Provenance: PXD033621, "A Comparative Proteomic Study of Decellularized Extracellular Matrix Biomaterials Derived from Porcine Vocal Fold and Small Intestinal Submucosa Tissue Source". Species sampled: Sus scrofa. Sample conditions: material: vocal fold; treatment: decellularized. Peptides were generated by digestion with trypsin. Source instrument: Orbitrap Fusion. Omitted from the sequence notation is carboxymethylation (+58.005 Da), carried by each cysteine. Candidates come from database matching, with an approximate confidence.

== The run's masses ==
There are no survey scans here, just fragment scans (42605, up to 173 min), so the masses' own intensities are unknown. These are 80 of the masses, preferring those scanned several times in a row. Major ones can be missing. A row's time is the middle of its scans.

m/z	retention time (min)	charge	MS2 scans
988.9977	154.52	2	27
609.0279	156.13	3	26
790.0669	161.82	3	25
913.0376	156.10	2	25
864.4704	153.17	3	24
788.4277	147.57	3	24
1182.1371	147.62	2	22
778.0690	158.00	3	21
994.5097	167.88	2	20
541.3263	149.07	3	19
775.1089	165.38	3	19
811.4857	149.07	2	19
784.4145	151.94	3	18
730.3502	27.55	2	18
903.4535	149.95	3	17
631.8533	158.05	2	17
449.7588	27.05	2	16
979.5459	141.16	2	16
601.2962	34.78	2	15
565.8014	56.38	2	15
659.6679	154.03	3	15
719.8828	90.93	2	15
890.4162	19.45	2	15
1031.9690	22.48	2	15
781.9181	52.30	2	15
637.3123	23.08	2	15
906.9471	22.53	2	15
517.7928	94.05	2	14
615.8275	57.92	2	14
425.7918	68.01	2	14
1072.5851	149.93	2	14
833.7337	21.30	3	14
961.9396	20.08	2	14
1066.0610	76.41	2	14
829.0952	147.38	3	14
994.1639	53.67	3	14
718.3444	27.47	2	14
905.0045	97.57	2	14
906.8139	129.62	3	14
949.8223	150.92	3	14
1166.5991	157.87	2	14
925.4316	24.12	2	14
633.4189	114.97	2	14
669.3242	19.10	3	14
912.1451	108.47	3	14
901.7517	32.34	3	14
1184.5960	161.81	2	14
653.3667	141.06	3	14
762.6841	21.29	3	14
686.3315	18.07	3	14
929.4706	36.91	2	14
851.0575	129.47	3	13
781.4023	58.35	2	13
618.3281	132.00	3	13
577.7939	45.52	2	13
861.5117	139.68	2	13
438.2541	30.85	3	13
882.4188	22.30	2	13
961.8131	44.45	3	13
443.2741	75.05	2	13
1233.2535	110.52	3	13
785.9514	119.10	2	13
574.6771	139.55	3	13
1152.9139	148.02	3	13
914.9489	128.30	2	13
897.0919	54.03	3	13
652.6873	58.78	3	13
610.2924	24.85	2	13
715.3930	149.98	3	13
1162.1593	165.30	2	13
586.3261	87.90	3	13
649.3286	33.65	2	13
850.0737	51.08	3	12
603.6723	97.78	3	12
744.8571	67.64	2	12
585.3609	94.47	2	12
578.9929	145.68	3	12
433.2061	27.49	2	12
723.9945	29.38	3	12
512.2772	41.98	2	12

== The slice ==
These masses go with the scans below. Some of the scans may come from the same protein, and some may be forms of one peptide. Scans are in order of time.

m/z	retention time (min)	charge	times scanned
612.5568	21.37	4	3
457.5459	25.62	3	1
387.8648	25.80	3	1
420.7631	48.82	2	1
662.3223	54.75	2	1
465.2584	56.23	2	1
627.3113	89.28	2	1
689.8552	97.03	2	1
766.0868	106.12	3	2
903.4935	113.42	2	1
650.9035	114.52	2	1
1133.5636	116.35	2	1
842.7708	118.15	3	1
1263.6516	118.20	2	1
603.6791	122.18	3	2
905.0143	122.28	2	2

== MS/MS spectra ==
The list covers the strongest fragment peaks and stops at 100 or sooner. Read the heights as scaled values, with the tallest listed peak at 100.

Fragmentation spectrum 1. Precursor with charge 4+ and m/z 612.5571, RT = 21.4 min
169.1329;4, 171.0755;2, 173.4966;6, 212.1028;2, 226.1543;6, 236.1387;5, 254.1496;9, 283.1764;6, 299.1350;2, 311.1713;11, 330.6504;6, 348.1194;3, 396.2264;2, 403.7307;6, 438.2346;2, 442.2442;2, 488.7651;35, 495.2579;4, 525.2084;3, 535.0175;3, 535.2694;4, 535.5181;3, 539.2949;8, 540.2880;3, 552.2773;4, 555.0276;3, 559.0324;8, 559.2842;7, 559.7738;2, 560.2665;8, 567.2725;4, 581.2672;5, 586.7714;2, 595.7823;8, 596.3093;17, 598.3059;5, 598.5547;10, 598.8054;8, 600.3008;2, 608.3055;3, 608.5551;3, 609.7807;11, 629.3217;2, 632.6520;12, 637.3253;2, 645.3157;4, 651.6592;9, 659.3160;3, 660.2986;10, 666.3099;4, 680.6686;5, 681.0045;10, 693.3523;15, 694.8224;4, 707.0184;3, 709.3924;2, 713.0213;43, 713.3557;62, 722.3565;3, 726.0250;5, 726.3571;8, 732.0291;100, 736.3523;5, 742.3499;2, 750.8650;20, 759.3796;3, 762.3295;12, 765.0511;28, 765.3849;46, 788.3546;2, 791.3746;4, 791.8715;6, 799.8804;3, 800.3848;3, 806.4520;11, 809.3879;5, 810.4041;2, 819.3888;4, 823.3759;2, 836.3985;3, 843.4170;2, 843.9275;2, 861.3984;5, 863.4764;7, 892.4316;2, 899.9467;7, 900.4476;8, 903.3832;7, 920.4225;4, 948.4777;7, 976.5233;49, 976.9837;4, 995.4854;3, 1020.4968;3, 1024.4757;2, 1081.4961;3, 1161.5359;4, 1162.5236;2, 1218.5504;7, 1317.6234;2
Proposed peptides: not identified

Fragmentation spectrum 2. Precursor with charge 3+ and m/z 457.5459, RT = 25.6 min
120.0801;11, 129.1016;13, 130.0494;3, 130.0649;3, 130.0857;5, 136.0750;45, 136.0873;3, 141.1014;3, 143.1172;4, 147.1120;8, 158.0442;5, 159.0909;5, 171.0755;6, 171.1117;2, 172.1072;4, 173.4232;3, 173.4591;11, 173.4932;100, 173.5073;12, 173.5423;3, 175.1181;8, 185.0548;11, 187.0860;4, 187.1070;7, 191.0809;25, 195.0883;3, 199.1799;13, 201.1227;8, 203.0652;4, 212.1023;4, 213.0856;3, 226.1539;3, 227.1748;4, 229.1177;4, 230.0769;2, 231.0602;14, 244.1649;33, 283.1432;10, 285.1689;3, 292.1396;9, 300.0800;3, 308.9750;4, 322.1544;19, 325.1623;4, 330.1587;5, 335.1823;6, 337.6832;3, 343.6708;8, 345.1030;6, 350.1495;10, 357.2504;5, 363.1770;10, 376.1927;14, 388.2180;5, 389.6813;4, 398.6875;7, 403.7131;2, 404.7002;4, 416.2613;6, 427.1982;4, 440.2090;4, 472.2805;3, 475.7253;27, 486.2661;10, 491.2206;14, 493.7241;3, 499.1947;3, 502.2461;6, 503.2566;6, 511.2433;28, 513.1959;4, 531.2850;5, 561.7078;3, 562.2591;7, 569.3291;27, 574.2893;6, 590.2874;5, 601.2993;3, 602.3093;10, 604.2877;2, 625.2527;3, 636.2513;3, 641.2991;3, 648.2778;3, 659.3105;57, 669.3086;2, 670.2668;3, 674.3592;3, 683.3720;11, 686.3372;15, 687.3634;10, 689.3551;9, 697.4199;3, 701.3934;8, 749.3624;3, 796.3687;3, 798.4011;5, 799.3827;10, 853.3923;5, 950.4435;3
Proposed peptides:
#1 YWAPGHPAN(deam)GSGR (confidence 0.99)
Source protein: C-type lectin domain-containing protein (A0A4X1VP71)
Fragment assignments:
mz,ion
175.12,y_1+
376.19,y_4+
491.22,y_5+
562.26,y_6+
659.31,y_7+
330.16,y_7++
796.37,y_8+
398.69,y_8++
853.39,y_9+
427.20,y_9++
950.44,y_10+
475.73,y_10++
511.24,y_11++
604.29,y_12++
350.15,b_2+
641.30,y_7-H2O+
389.68,y_8-H2O++
322.15,a_2+
292.14,int PGH
363.18,int APGH
136.08,imm(Y)
159.09,imm(W)

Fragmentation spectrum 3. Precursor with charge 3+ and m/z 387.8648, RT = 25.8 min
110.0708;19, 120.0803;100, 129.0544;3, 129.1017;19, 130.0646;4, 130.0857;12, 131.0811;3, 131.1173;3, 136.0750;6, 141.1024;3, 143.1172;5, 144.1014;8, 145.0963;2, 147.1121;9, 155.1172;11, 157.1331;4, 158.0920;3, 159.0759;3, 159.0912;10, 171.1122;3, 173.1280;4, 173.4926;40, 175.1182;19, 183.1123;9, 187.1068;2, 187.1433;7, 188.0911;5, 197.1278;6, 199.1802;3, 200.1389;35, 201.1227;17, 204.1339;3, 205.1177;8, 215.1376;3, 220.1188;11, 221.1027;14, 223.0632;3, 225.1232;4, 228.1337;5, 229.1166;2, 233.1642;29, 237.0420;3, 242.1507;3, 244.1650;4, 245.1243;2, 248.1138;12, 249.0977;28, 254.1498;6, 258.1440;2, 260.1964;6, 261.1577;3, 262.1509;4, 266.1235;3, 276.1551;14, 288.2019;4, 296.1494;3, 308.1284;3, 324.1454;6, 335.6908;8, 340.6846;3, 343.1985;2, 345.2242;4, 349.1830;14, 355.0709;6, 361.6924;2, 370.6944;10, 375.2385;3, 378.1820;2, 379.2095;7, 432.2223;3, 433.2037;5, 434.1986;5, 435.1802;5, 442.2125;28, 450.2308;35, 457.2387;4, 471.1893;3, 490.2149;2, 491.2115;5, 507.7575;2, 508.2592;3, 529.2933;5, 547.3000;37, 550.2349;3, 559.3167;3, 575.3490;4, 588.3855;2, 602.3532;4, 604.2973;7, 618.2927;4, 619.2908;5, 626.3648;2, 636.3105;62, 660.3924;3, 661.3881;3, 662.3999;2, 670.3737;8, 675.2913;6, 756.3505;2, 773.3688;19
Proposed peptides:
#1 FIQHWTSSR (confidence 0.99)
Source protein: C-type lectin domain-containing protein (A0A4X1VP71)
Fragment assignments:
mz,ion
175.12,y_1+
262.15,y_2+
349.18,y_3+
450.23,y_4+
636.31,y_5+
773.37,y_6+
507.76,y_8++
261.16,b_2+
158.09,y_1-NH3+
245.12,y_2-NH3+
432.22,y_4-H2O+
433.20,y_4-NH3+
378.18,y_6-H2O++
442.21,b_7-NH3++
233.16,a_2+
242.15,int IQ
266.12,int QH
296.15,int HW-CO
324.15,int HW
379.21,int IQH
110.07,imm(H)
120.08,imm(F)
159.09,imm(W)
508.26,y_8++ iso1

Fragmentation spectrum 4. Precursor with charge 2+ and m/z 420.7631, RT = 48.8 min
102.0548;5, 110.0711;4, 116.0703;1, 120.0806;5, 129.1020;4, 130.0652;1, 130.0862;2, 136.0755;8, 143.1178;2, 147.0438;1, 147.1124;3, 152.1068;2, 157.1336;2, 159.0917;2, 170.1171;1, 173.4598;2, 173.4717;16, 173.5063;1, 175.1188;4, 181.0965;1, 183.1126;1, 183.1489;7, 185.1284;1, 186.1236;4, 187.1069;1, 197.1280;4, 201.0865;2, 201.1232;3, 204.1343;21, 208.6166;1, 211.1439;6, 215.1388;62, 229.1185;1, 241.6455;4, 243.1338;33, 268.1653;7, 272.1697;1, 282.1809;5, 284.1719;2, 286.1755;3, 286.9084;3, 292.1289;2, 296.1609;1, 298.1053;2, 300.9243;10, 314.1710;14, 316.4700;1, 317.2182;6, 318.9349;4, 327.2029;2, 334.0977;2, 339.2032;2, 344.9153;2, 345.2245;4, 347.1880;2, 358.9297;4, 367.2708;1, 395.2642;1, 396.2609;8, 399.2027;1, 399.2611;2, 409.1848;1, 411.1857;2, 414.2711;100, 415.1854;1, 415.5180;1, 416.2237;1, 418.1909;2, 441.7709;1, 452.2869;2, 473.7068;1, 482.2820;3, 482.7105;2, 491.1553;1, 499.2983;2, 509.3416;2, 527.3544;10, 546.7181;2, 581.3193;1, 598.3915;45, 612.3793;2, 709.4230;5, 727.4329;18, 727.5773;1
Proposed peptides: unknown

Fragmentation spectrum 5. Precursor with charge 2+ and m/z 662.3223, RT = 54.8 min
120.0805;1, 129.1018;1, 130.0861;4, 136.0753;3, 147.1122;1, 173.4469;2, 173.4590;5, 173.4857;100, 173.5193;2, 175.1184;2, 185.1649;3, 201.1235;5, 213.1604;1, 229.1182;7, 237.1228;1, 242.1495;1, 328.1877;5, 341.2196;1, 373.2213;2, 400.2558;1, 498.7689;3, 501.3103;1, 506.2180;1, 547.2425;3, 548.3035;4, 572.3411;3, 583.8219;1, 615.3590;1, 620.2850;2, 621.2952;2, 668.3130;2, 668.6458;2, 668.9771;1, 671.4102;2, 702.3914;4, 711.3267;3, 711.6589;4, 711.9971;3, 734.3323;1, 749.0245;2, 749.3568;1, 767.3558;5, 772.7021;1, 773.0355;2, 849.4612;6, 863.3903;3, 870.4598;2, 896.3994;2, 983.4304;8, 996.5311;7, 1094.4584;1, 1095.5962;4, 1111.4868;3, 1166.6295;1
Proposed peptides:
#1 VLQSEFCNAVR (confidence 0.90)
Source protein: Lin-7 homolog C, crumbs cell polarity complex component (A0A4X1SXP2)
Fragment assignments:
mz,ion
175.12,y_1+
620.29,y_5+
767.36,y_6+
896.40,y_7+
983.43,y_8+
1111.49,y_9+
213.16,b_2+
341.22,b_3+
1094.46,y_9-NH3+
547.24,y_9-H2O++
185.16,a_2+
120.08,imm(F)

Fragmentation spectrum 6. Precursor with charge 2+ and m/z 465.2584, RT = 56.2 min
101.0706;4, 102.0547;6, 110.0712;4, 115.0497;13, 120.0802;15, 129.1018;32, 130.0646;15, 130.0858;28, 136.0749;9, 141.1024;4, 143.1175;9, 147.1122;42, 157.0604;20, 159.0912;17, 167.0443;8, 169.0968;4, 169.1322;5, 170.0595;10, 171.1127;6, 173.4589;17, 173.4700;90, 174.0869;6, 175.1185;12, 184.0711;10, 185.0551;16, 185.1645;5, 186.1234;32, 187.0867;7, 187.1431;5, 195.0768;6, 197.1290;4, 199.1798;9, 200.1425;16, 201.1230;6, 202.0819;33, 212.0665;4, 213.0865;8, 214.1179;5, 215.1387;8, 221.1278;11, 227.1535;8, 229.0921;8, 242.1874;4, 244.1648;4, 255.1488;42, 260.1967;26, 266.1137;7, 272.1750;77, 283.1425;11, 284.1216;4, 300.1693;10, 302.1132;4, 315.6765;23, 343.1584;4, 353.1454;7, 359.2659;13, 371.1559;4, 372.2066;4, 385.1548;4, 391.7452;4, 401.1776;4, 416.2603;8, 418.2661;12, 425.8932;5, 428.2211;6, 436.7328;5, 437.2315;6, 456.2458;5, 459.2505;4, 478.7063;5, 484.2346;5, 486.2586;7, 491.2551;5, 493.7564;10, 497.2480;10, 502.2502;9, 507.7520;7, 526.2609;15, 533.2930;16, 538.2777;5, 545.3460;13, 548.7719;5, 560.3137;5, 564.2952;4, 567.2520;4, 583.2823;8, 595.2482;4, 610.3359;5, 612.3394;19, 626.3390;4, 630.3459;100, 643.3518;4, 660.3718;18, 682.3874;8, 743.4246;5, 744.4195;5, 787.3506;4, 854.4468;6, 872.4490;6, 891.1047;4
Proposed peptides:
#1 WLPEKEK (confidence 0.95)
Source protein: Centrosomal protein of 164 kDa (CEP164, A0A287B7J4)
Fragment assignments:
mz,ion
147.11,y_1+
533.29,y_4+
630.35,y_5+
315.68,y_5++
743.42,y_6+
300.17,b_2+
526.26,b_4+
129.10,y_1-H2O+
130.09,y_1-NH3+
612.34,y_5-H2O+
272.18,a_2+
456.25,precursor-H2O++
484.23,int PEKE
102.05,imm(E)
159.09,imm(W)

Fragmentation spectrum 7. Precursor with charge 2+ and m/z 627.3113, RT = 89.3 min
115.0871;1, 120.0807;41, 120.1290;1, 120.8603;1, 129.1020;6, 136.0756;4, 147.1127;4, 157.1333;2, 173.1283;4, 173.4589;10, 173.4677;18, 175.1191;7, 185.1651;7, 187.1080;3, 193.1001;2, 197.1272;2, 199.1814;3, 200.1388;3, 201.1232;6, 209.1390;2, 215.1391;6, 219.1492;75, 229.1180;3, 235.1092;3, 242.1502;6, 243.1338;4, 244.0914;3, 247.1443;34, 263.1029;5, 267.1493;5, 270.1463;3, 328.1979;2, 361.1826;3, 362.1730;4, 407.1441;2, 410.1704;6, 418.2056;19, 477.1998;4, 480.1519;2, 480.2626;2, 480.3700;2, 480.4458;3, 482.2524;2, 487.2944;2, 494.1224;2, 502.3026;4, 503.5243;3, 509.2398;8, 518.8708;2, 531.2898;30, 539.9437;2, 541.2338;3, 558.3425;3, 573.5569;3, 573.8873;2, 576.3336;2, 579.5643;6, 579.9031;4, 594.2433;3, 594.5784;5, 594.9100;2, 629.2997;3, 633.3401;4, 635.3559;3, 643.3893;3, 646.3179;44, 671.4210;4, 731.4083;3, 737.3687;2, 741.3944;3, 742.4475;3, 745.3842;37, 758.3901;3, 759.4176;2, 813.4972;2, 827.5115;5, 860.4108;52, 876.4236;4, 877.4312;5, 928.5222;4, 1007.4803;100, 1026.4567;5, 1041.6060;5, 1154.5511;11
Proposed peptides:
#1 VFFDVDIGGER (confidence 0.99)
Source protein: Peptidyl-prolyl cis-trans isomerase D (PPID, A0A4X1TWD6)
Fragment assignments:
mz,ion
175.12,y_1+
361.18,y_3+
418.21,y_4+
531.29,y_5+
646.32,y_6+
745.38,y_7+
860.41,y_8+
1007.48,y_9+
1154.55,y_10+
247.14,b_2+
509.24,b_4+
219.15,a_2+
201.12,int DI-CO
229.12,int DI
235.11,int FD-CO
244.09,int GGE
263.10,int FD
362.17,int FDV
410.17,int FFD
477.20,int FDVD
120.08,imm(F)

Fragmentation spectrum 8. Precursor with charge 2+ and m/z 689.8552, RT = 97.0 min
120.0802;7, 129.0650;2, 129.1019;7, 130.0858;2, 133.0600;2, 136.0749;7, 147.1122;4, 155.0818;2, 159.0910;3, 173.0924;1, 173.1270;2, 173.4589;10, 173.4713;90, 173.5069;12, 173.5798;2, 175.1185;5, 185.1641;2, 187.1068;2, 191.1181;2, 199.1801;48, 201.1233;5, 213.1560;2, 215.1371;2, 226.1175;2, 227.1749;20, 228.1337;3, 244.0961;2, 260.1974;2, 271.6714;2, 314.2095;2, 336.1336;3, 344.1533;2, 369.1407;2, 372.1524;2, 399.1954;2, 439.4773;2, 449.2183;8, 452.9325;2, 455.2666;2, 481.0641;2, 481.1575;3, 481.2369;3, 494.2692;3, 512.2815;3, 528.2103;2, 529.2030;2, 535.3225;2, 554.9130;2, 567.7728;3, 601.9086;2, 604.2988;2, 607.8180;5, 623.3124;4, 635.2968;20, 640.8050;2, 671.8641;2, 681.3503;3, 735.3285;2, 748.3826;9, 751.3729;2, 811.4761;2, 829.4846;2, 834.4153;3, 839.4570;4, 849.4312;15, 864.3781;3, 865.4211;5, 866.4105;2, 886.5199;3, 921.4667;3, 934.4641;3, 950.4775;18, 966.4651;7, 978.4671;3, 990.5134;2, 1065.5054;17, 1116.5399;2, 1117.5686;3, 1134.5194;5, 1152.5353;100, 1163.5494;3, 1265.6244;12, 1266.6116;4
Proposed peptides:
#1 ILSDTTLWLCR (confidence 0.99)
Source protein: Pyridoxal-dependent decarboxylase domain-containing protein 1 (A0A8D1W975)
Fragment assignments:
mz,ion
175.12,y_1+
336.13,y_2+
449.22,y_3+
635.30,y_4+
748.38,y_5+
849.43,y_6+
950.48,y_7+
1065.51,y_8+
1152.54,y_9+
1265.62,y_10+
227.17,b_2+
314.21,b_3+
1134.52,y_9-H2O+
567.77,y_9-H2O++
199.18,a_2+
681.35,precursor-NH3++
173.13,int LS-CO
201.12,int LS
215.14,int TL
159.09,imm(W)

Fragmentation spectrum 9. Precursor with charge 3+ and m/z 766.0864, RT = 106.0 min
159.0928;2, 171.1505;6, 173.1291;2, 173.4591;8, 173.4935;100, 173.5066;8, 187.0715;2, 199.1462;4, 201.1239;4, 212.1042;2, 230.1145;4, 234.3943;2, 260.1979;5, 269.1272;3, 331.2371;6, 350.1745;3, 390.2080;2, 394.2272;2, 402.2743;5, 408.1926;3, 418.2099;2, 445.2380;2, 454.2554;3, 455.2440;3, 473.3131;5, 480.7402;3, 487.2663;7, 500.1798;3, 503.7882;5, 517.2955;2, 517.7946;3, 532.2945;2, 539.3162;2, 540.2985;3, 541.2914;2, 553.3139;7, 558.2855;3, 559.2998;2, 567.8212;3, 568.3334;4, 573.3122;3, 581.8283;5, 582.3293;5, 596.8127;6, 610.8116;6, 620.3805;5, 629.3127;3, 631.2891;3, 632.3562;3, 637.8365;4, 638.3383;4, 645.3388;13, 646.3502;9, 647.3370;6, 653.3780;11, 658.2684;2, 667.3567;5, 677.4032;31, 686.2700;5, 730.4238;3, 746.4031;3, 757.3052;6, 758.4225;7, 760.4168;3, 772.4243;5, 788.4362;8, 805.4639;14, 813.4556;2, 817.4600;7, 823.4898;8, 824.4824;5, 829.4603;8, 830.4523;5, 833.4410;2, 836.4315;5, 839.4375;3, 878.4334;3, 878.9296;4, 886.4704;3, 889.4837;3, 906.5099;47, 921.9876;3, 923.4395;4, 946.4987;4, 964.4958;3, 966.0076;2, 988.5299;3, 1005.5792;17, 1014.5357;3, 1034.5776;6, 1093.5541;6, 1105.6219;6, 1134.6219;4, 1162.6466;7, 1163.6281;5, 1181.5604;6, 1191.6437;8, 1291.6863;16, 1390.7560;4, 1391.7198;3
Proposed peptides:
#1 VVGFHILGPNAGEVTQGFAAALK (confidence 0.99)
Source protein: Thioredoxin reductase 1, cytoplasmic (A0A8D0MNU5)
Fragment assignments:
mz,ion
260.20,y_2+
331.24,y_3+
402.27,y_4+
473.31,y_5+
620.38,y_6+
677.40,y_7+
805.46,y_8+
906.51,y_9+
1005.58,y_10+
1134.62,y_11+
567.82,y_11++
1191.64,y_12+
199.15,b_2+
540.30,b_5+
653.38,b_6+
823.49,b_8+
1034.58,b_10+
517.79,b_10++
1105.62,b_11+
553.31,b_11++
1162.65,b_12+
581.83,b_12++
1291.69,b_13+
646.35,b_13++
1390.76,b_14+
746.40,b_15++
788.44,y_8-NH3+
889.48,y_9-NH3+
445.24,y_9-NH3++
559.30,y_11-NH3++
573.31,b_12-NH3++
637.84,b_13-NH3++
171.15,a_2+
760.42,precursor-NH3+++
173.13,int VT-CO
187.07,int GE
201.12,int VT
212.10,int PN
230.11,int TQ
269.13,int GPN
455.24,int GFHI
582.33,b_12++ iso1
638.34,b_13-NH3++ iso1
Apparently also in the isolation window: QLGCGWAISAPGSAR, charge 2, m/z 766.37; its peaks: y_5+ 487.27, y_7+ 645.34, y_8+ 758.42, y_9+ 829.46

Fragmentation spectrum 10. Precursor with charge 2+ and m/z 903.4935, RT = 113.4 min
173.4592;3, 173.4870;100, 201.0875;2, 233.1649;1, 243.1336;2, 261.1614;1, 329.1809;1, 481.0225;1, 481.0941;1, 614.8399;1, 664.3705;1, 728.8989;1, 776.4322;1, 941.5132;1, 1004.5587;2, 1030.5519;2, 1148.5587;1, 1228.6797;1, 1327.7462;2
Proposed peptides:
#1 QSLFATKPGGGALVFLEA (confidence 0.60)
Source protein: N-acetylgalactosamine kinase (GALK2, A0A8D1L4I7), if the peptide is right
Fragment assignments:
mz,ion
1030.55,y_11+
329.18,b_3+
776.43,b_7+
1228.68,b_13+
614.84,b_13++
1327.75,b_14+
664.37,b_14++
201.09,y_2-H2O+
728.90,b_15-H2O++

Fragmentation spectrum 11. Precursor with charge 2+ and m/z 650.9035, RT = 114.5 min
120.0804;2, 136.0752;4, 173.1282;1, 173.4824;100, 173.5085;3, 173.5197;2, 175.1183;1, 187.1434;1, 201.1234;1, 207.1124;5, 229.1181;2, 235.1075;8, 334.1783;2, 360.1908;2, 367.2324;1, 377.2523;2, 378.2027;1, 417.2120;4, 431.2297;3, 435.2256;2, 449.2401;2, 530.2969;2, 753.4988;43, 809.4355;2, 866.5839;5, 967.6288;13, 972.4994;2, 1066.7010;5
Proposed peptides:
#1 YAVTLPALLLAR (confidence 0.90)
Source protein: Thioredoxin domain containing 16 (A0A8D1B1D4)
Fragment assignments:
mz,ion
175.12,y_1+
753.50,y_7+
377.25,y_7++
866.58,y_8+
967.63,y_9+
1066.70,y_10+
235.11,b_2+
334.18,b_3+
435.23,b_4+
417.21,b_4-H2O+
530.30,b_5-H2O+
207.11,a_2+
173.13,int VT-CO
201.12,int VT
136.08,imm(Y)

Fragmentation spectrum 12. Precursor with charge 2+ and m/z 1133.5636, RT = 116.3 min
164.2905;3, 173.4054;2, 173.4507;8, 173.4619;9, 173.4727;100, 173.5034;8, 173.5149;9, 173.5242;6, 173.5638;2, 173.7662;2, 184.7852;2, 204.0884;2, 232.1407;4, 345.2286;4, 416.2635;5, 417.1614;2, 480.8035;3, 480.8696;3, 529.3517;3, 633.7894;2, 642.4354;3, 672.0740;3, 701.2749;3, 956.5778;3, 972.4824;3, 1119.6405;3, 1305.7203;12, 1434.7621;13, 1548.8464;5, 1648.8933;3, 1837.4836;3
Proposed peptides:
#1 ATNSDETIEGEYNTVLLAIGR (confidence 0.99)
Source protein: Thioredoxin reductase 1, cytoplasmic (A0A8D0MNU5)
Fragment assignments:
mz,ion
232.14,y_2+
345.23,y_3+
416.26,y_4+
529.35,y_5+
642.44,y_6+
956.58,y_9+
1119.64,y_10+
1305.72,y_12+
1434.76,y_13+
1648.89,y_15+
701.27,b_7-H2O+

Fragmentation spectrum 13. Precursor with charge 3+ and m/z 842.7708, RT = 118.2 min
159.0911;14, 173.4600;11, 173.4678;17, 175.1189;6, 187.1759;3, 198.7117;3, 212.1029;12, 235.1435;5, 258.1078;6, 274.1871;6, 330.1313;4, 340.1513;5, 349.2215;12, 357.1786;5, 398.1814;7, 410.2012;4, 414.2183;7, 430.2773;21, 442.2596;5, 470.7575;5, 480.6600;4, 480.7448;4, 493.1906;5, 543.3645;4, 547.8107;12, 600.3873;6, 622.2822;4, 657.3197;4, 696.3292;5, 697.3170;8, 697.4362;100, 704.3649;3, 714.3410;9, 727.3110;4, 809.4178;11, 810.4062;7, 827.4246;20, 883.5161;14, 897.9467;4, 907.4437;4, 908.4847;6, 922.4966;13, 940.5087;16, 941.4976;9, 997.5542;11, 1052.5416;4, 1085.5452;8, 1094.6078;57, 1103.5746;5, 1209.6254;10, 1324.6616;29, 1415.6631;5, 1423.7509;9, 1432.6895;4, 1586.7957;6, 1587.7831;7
Proposed peptides:
#1 QEVAGTAGLLYVDDPNWPGIGVVR (confidence 0.99)
Source protein: Pyridoxal-dependent decarboxylase domain-containing protein 1 (A0A8D1W975)
Fragment assignments:
mz,ion
175.12,y_1+
274.19,y_2+
430.28,y_4+
543.36,y_5+
600.39,y_6+
697.44,y_7+
349.22,y_7++
883.52,y_8+
442.26,y_8++
997.55,y_9+
1094.61,y_10+
547.81,y_10++
1209.63,y_11+
1324.66,y_12+
1586.80,y_14+
258.11,b_2+
357.18,b_3+
657.32,b_7+
714.34,b_8+
827.42,b_9+
940.51,b_10+
1103.57,b_11+
1432.69,b_14+
340.15,b_3-NH3+
410.20,b_4-H2O+
696.33,b_8-H2O+
697.32,b_8-NH3+
809.42,b_9-H2O+
810.41,b_9-NH3+
922.50,b_10-H2O+
1415.66,b_14-NH3+
212.10,int PN
330.13,int VDD
398.18,int PNW
493.19,int YVDD
159.09,imm(W)

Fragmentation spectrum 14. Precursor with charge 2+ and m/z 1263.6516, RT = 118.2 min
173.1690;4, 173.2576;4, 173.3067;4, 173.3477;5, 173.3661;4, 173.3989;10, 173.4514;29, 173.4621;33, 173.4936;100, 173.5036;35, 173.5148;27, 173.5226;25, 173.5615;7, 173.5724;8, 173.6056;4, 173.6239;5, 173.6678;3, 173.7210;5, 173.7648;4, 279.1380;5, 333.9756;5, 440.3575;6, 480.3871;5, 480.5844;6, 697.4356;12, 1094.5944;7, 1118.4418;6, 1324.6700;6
Same neutral mass as scan 13, in a different charge state and at about the same time. The peaks in common include that scan's y_7+, y_10+ and y_12+.
Proposed peptides:
#1 QEVAGTAGLLYVDDPNWPGIGVVR (confidence 0.60)
Source protein: Pyridoxal-dependent decarboxylase domain-containing protein 1 (A0A8D1W975), if the peptide is right
Fragment assignments:
mz,ion
697.44,y_7+
1094.59,y_10+
1324.67,y_12+

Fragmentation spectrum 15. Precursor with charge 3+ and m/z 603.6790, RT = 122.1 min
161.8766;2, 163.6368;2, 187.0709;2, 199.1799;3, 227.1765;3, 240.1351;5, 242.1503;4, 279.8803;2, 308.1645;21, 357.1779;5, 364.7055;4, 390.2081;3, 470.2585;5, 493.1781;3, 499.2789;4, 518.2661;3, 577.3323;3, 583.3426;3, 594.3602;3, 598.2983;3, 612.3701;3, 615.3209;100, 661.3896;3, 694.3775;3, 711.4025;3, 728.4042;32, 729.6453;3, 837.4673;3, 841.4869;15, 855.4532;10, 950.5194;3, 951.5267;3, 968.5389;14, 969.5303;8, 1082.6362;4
Proposed peptides:
#1 GSLQILDQLLLPQQSR (confidence 0.99)
Source protein: Methylthioribose-1-phosphate isomerase (MRI1, A0A8D1Q6A0)
Fragment assignments:
mz,ion
390.21,y_3+
518.27,y_4+
615.32,y_5+
308.16,y_5++
728.40,y_6+
364.71,y_6++
841.49,y_7+
1082.64,y_9+
612.37,b_6+
855.45,b_8+
968.54,b_9+
598.30,y_5-NH3+
240.14,b_3-H2O+
594.36,b_6-H2O+
950.52,b_9-H2O+
199.18,int IL-CO
227.18,int IL
242.15,int LQ
357.18,int LDQ
470.26,int QILD
951.53,b_9-H2O+ iso1

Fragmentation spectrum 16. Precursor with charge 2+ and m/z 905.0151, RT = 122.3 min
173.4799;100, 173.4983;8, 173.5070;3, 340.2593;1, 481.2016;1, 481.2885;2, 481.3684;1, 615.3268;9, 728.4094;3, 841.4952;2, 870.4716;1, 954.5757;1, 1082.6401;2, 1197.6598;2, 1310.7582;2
Same neutral mass as scan 15, at another charge and at about the same time. Shared peaks include scan 15's y_5+, y_6+, y_7+ and y_9+.
Proposed peptides:
#1 GSLQILDQLLLPQQSR (confidence 0.90)
Source protein: Methylthioribose-1-phosphate isomerase (MRI1, A0A8D1Q6A0)
Fragment assignments:
mz,ion
615.33,y_5+
728.41,y_6+
841.50,y_7+
954.58,y_8+
1082.64,y_9+
1197.66,y_10+
1310.76,y_11+

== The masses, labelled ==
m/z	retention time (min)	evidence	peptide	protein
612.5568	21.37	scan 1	unknown	-
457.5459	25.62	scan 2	YWAPGHPAN(deam)GSGR	C-type lectin domain-containing protein (A0A4X1VP71)
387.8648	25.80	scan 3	FIQHWTSSR	C-type lectin domain-containing protein (A0A4X1VP71)
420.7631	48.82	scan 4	unknown	-
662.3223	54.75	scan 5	VLQSEFCNAVR	Lin-7 homolog C, crumbs cell polarity complex component (A0A4X1SXP2)
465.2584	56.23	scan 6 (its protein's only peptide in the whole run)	WLPEKEK	CEP164 (rests on one peptide)
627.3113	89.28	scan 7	VFFDVDIGGER	PPID
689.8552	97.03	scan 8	ILSDTTLWLCR	Pyridoxal-dependent decarboxylase domain-containing protein 1 (A0A8D1W975)
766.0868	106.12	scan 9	VVGFHILGPNAGEVTQGFAAALK	Thioredoxin reductase 1, cytoplasmic (A0A8D0MNU5)
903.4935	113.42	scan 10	QSLFATKPGGGALVFLEA (uncertain)	GALK2, if the peptide is right
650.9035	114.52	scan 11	YAVTLPALLLAR	Thioredoxin domain containing 16 (A0A8D1B1D4)
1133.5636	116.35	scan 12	ATNSDETIEGEYNTVLLAIGR	Thioredoxin reductase 1, cytoplasmic (A0A8D0MNU5)
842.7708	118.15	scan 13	QEVAGTAGLLYVDDPNWPGIGVVR	Pyridoxal-dependent decarboxylase domain-containing protein 1 (A0A8D1W975)
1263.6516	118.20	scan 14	QEVAGTAGLLYVDDPNWPGIGVVR (uncertain)	Pyridoxal-dependent decarboxylase domain-containing protein 1 (A0A8D1W975), if the peptide is right
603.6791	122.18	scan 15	GSLQILDQLLLPQQSR	MRI1
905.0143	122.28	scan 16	GSLQILDQLLLPQQSR	MRI1

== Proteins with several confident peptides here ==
- Scans 2 and 3: 2 peptides of C-type lectin domain-containing protein (A0A4X1VP71). These scans cover residues 146-154 and 186-198 of its 224 residues.
- Scans 8 and 13: 2 peptides of Pyridoxal-dependent decarboxylase domain-containing protein 1 (A0A8D1W975). These scans cover residues 195-205 and 579-602 of its 864 residues. Scan 14 may belong here too.
- Scans 9 and 12: 2 peptides of Thioredoxin reductase 1, cytoplasmic (A0A8D0MNU5). These scans cover residues 420-440 and 582-604 of its 645 residues.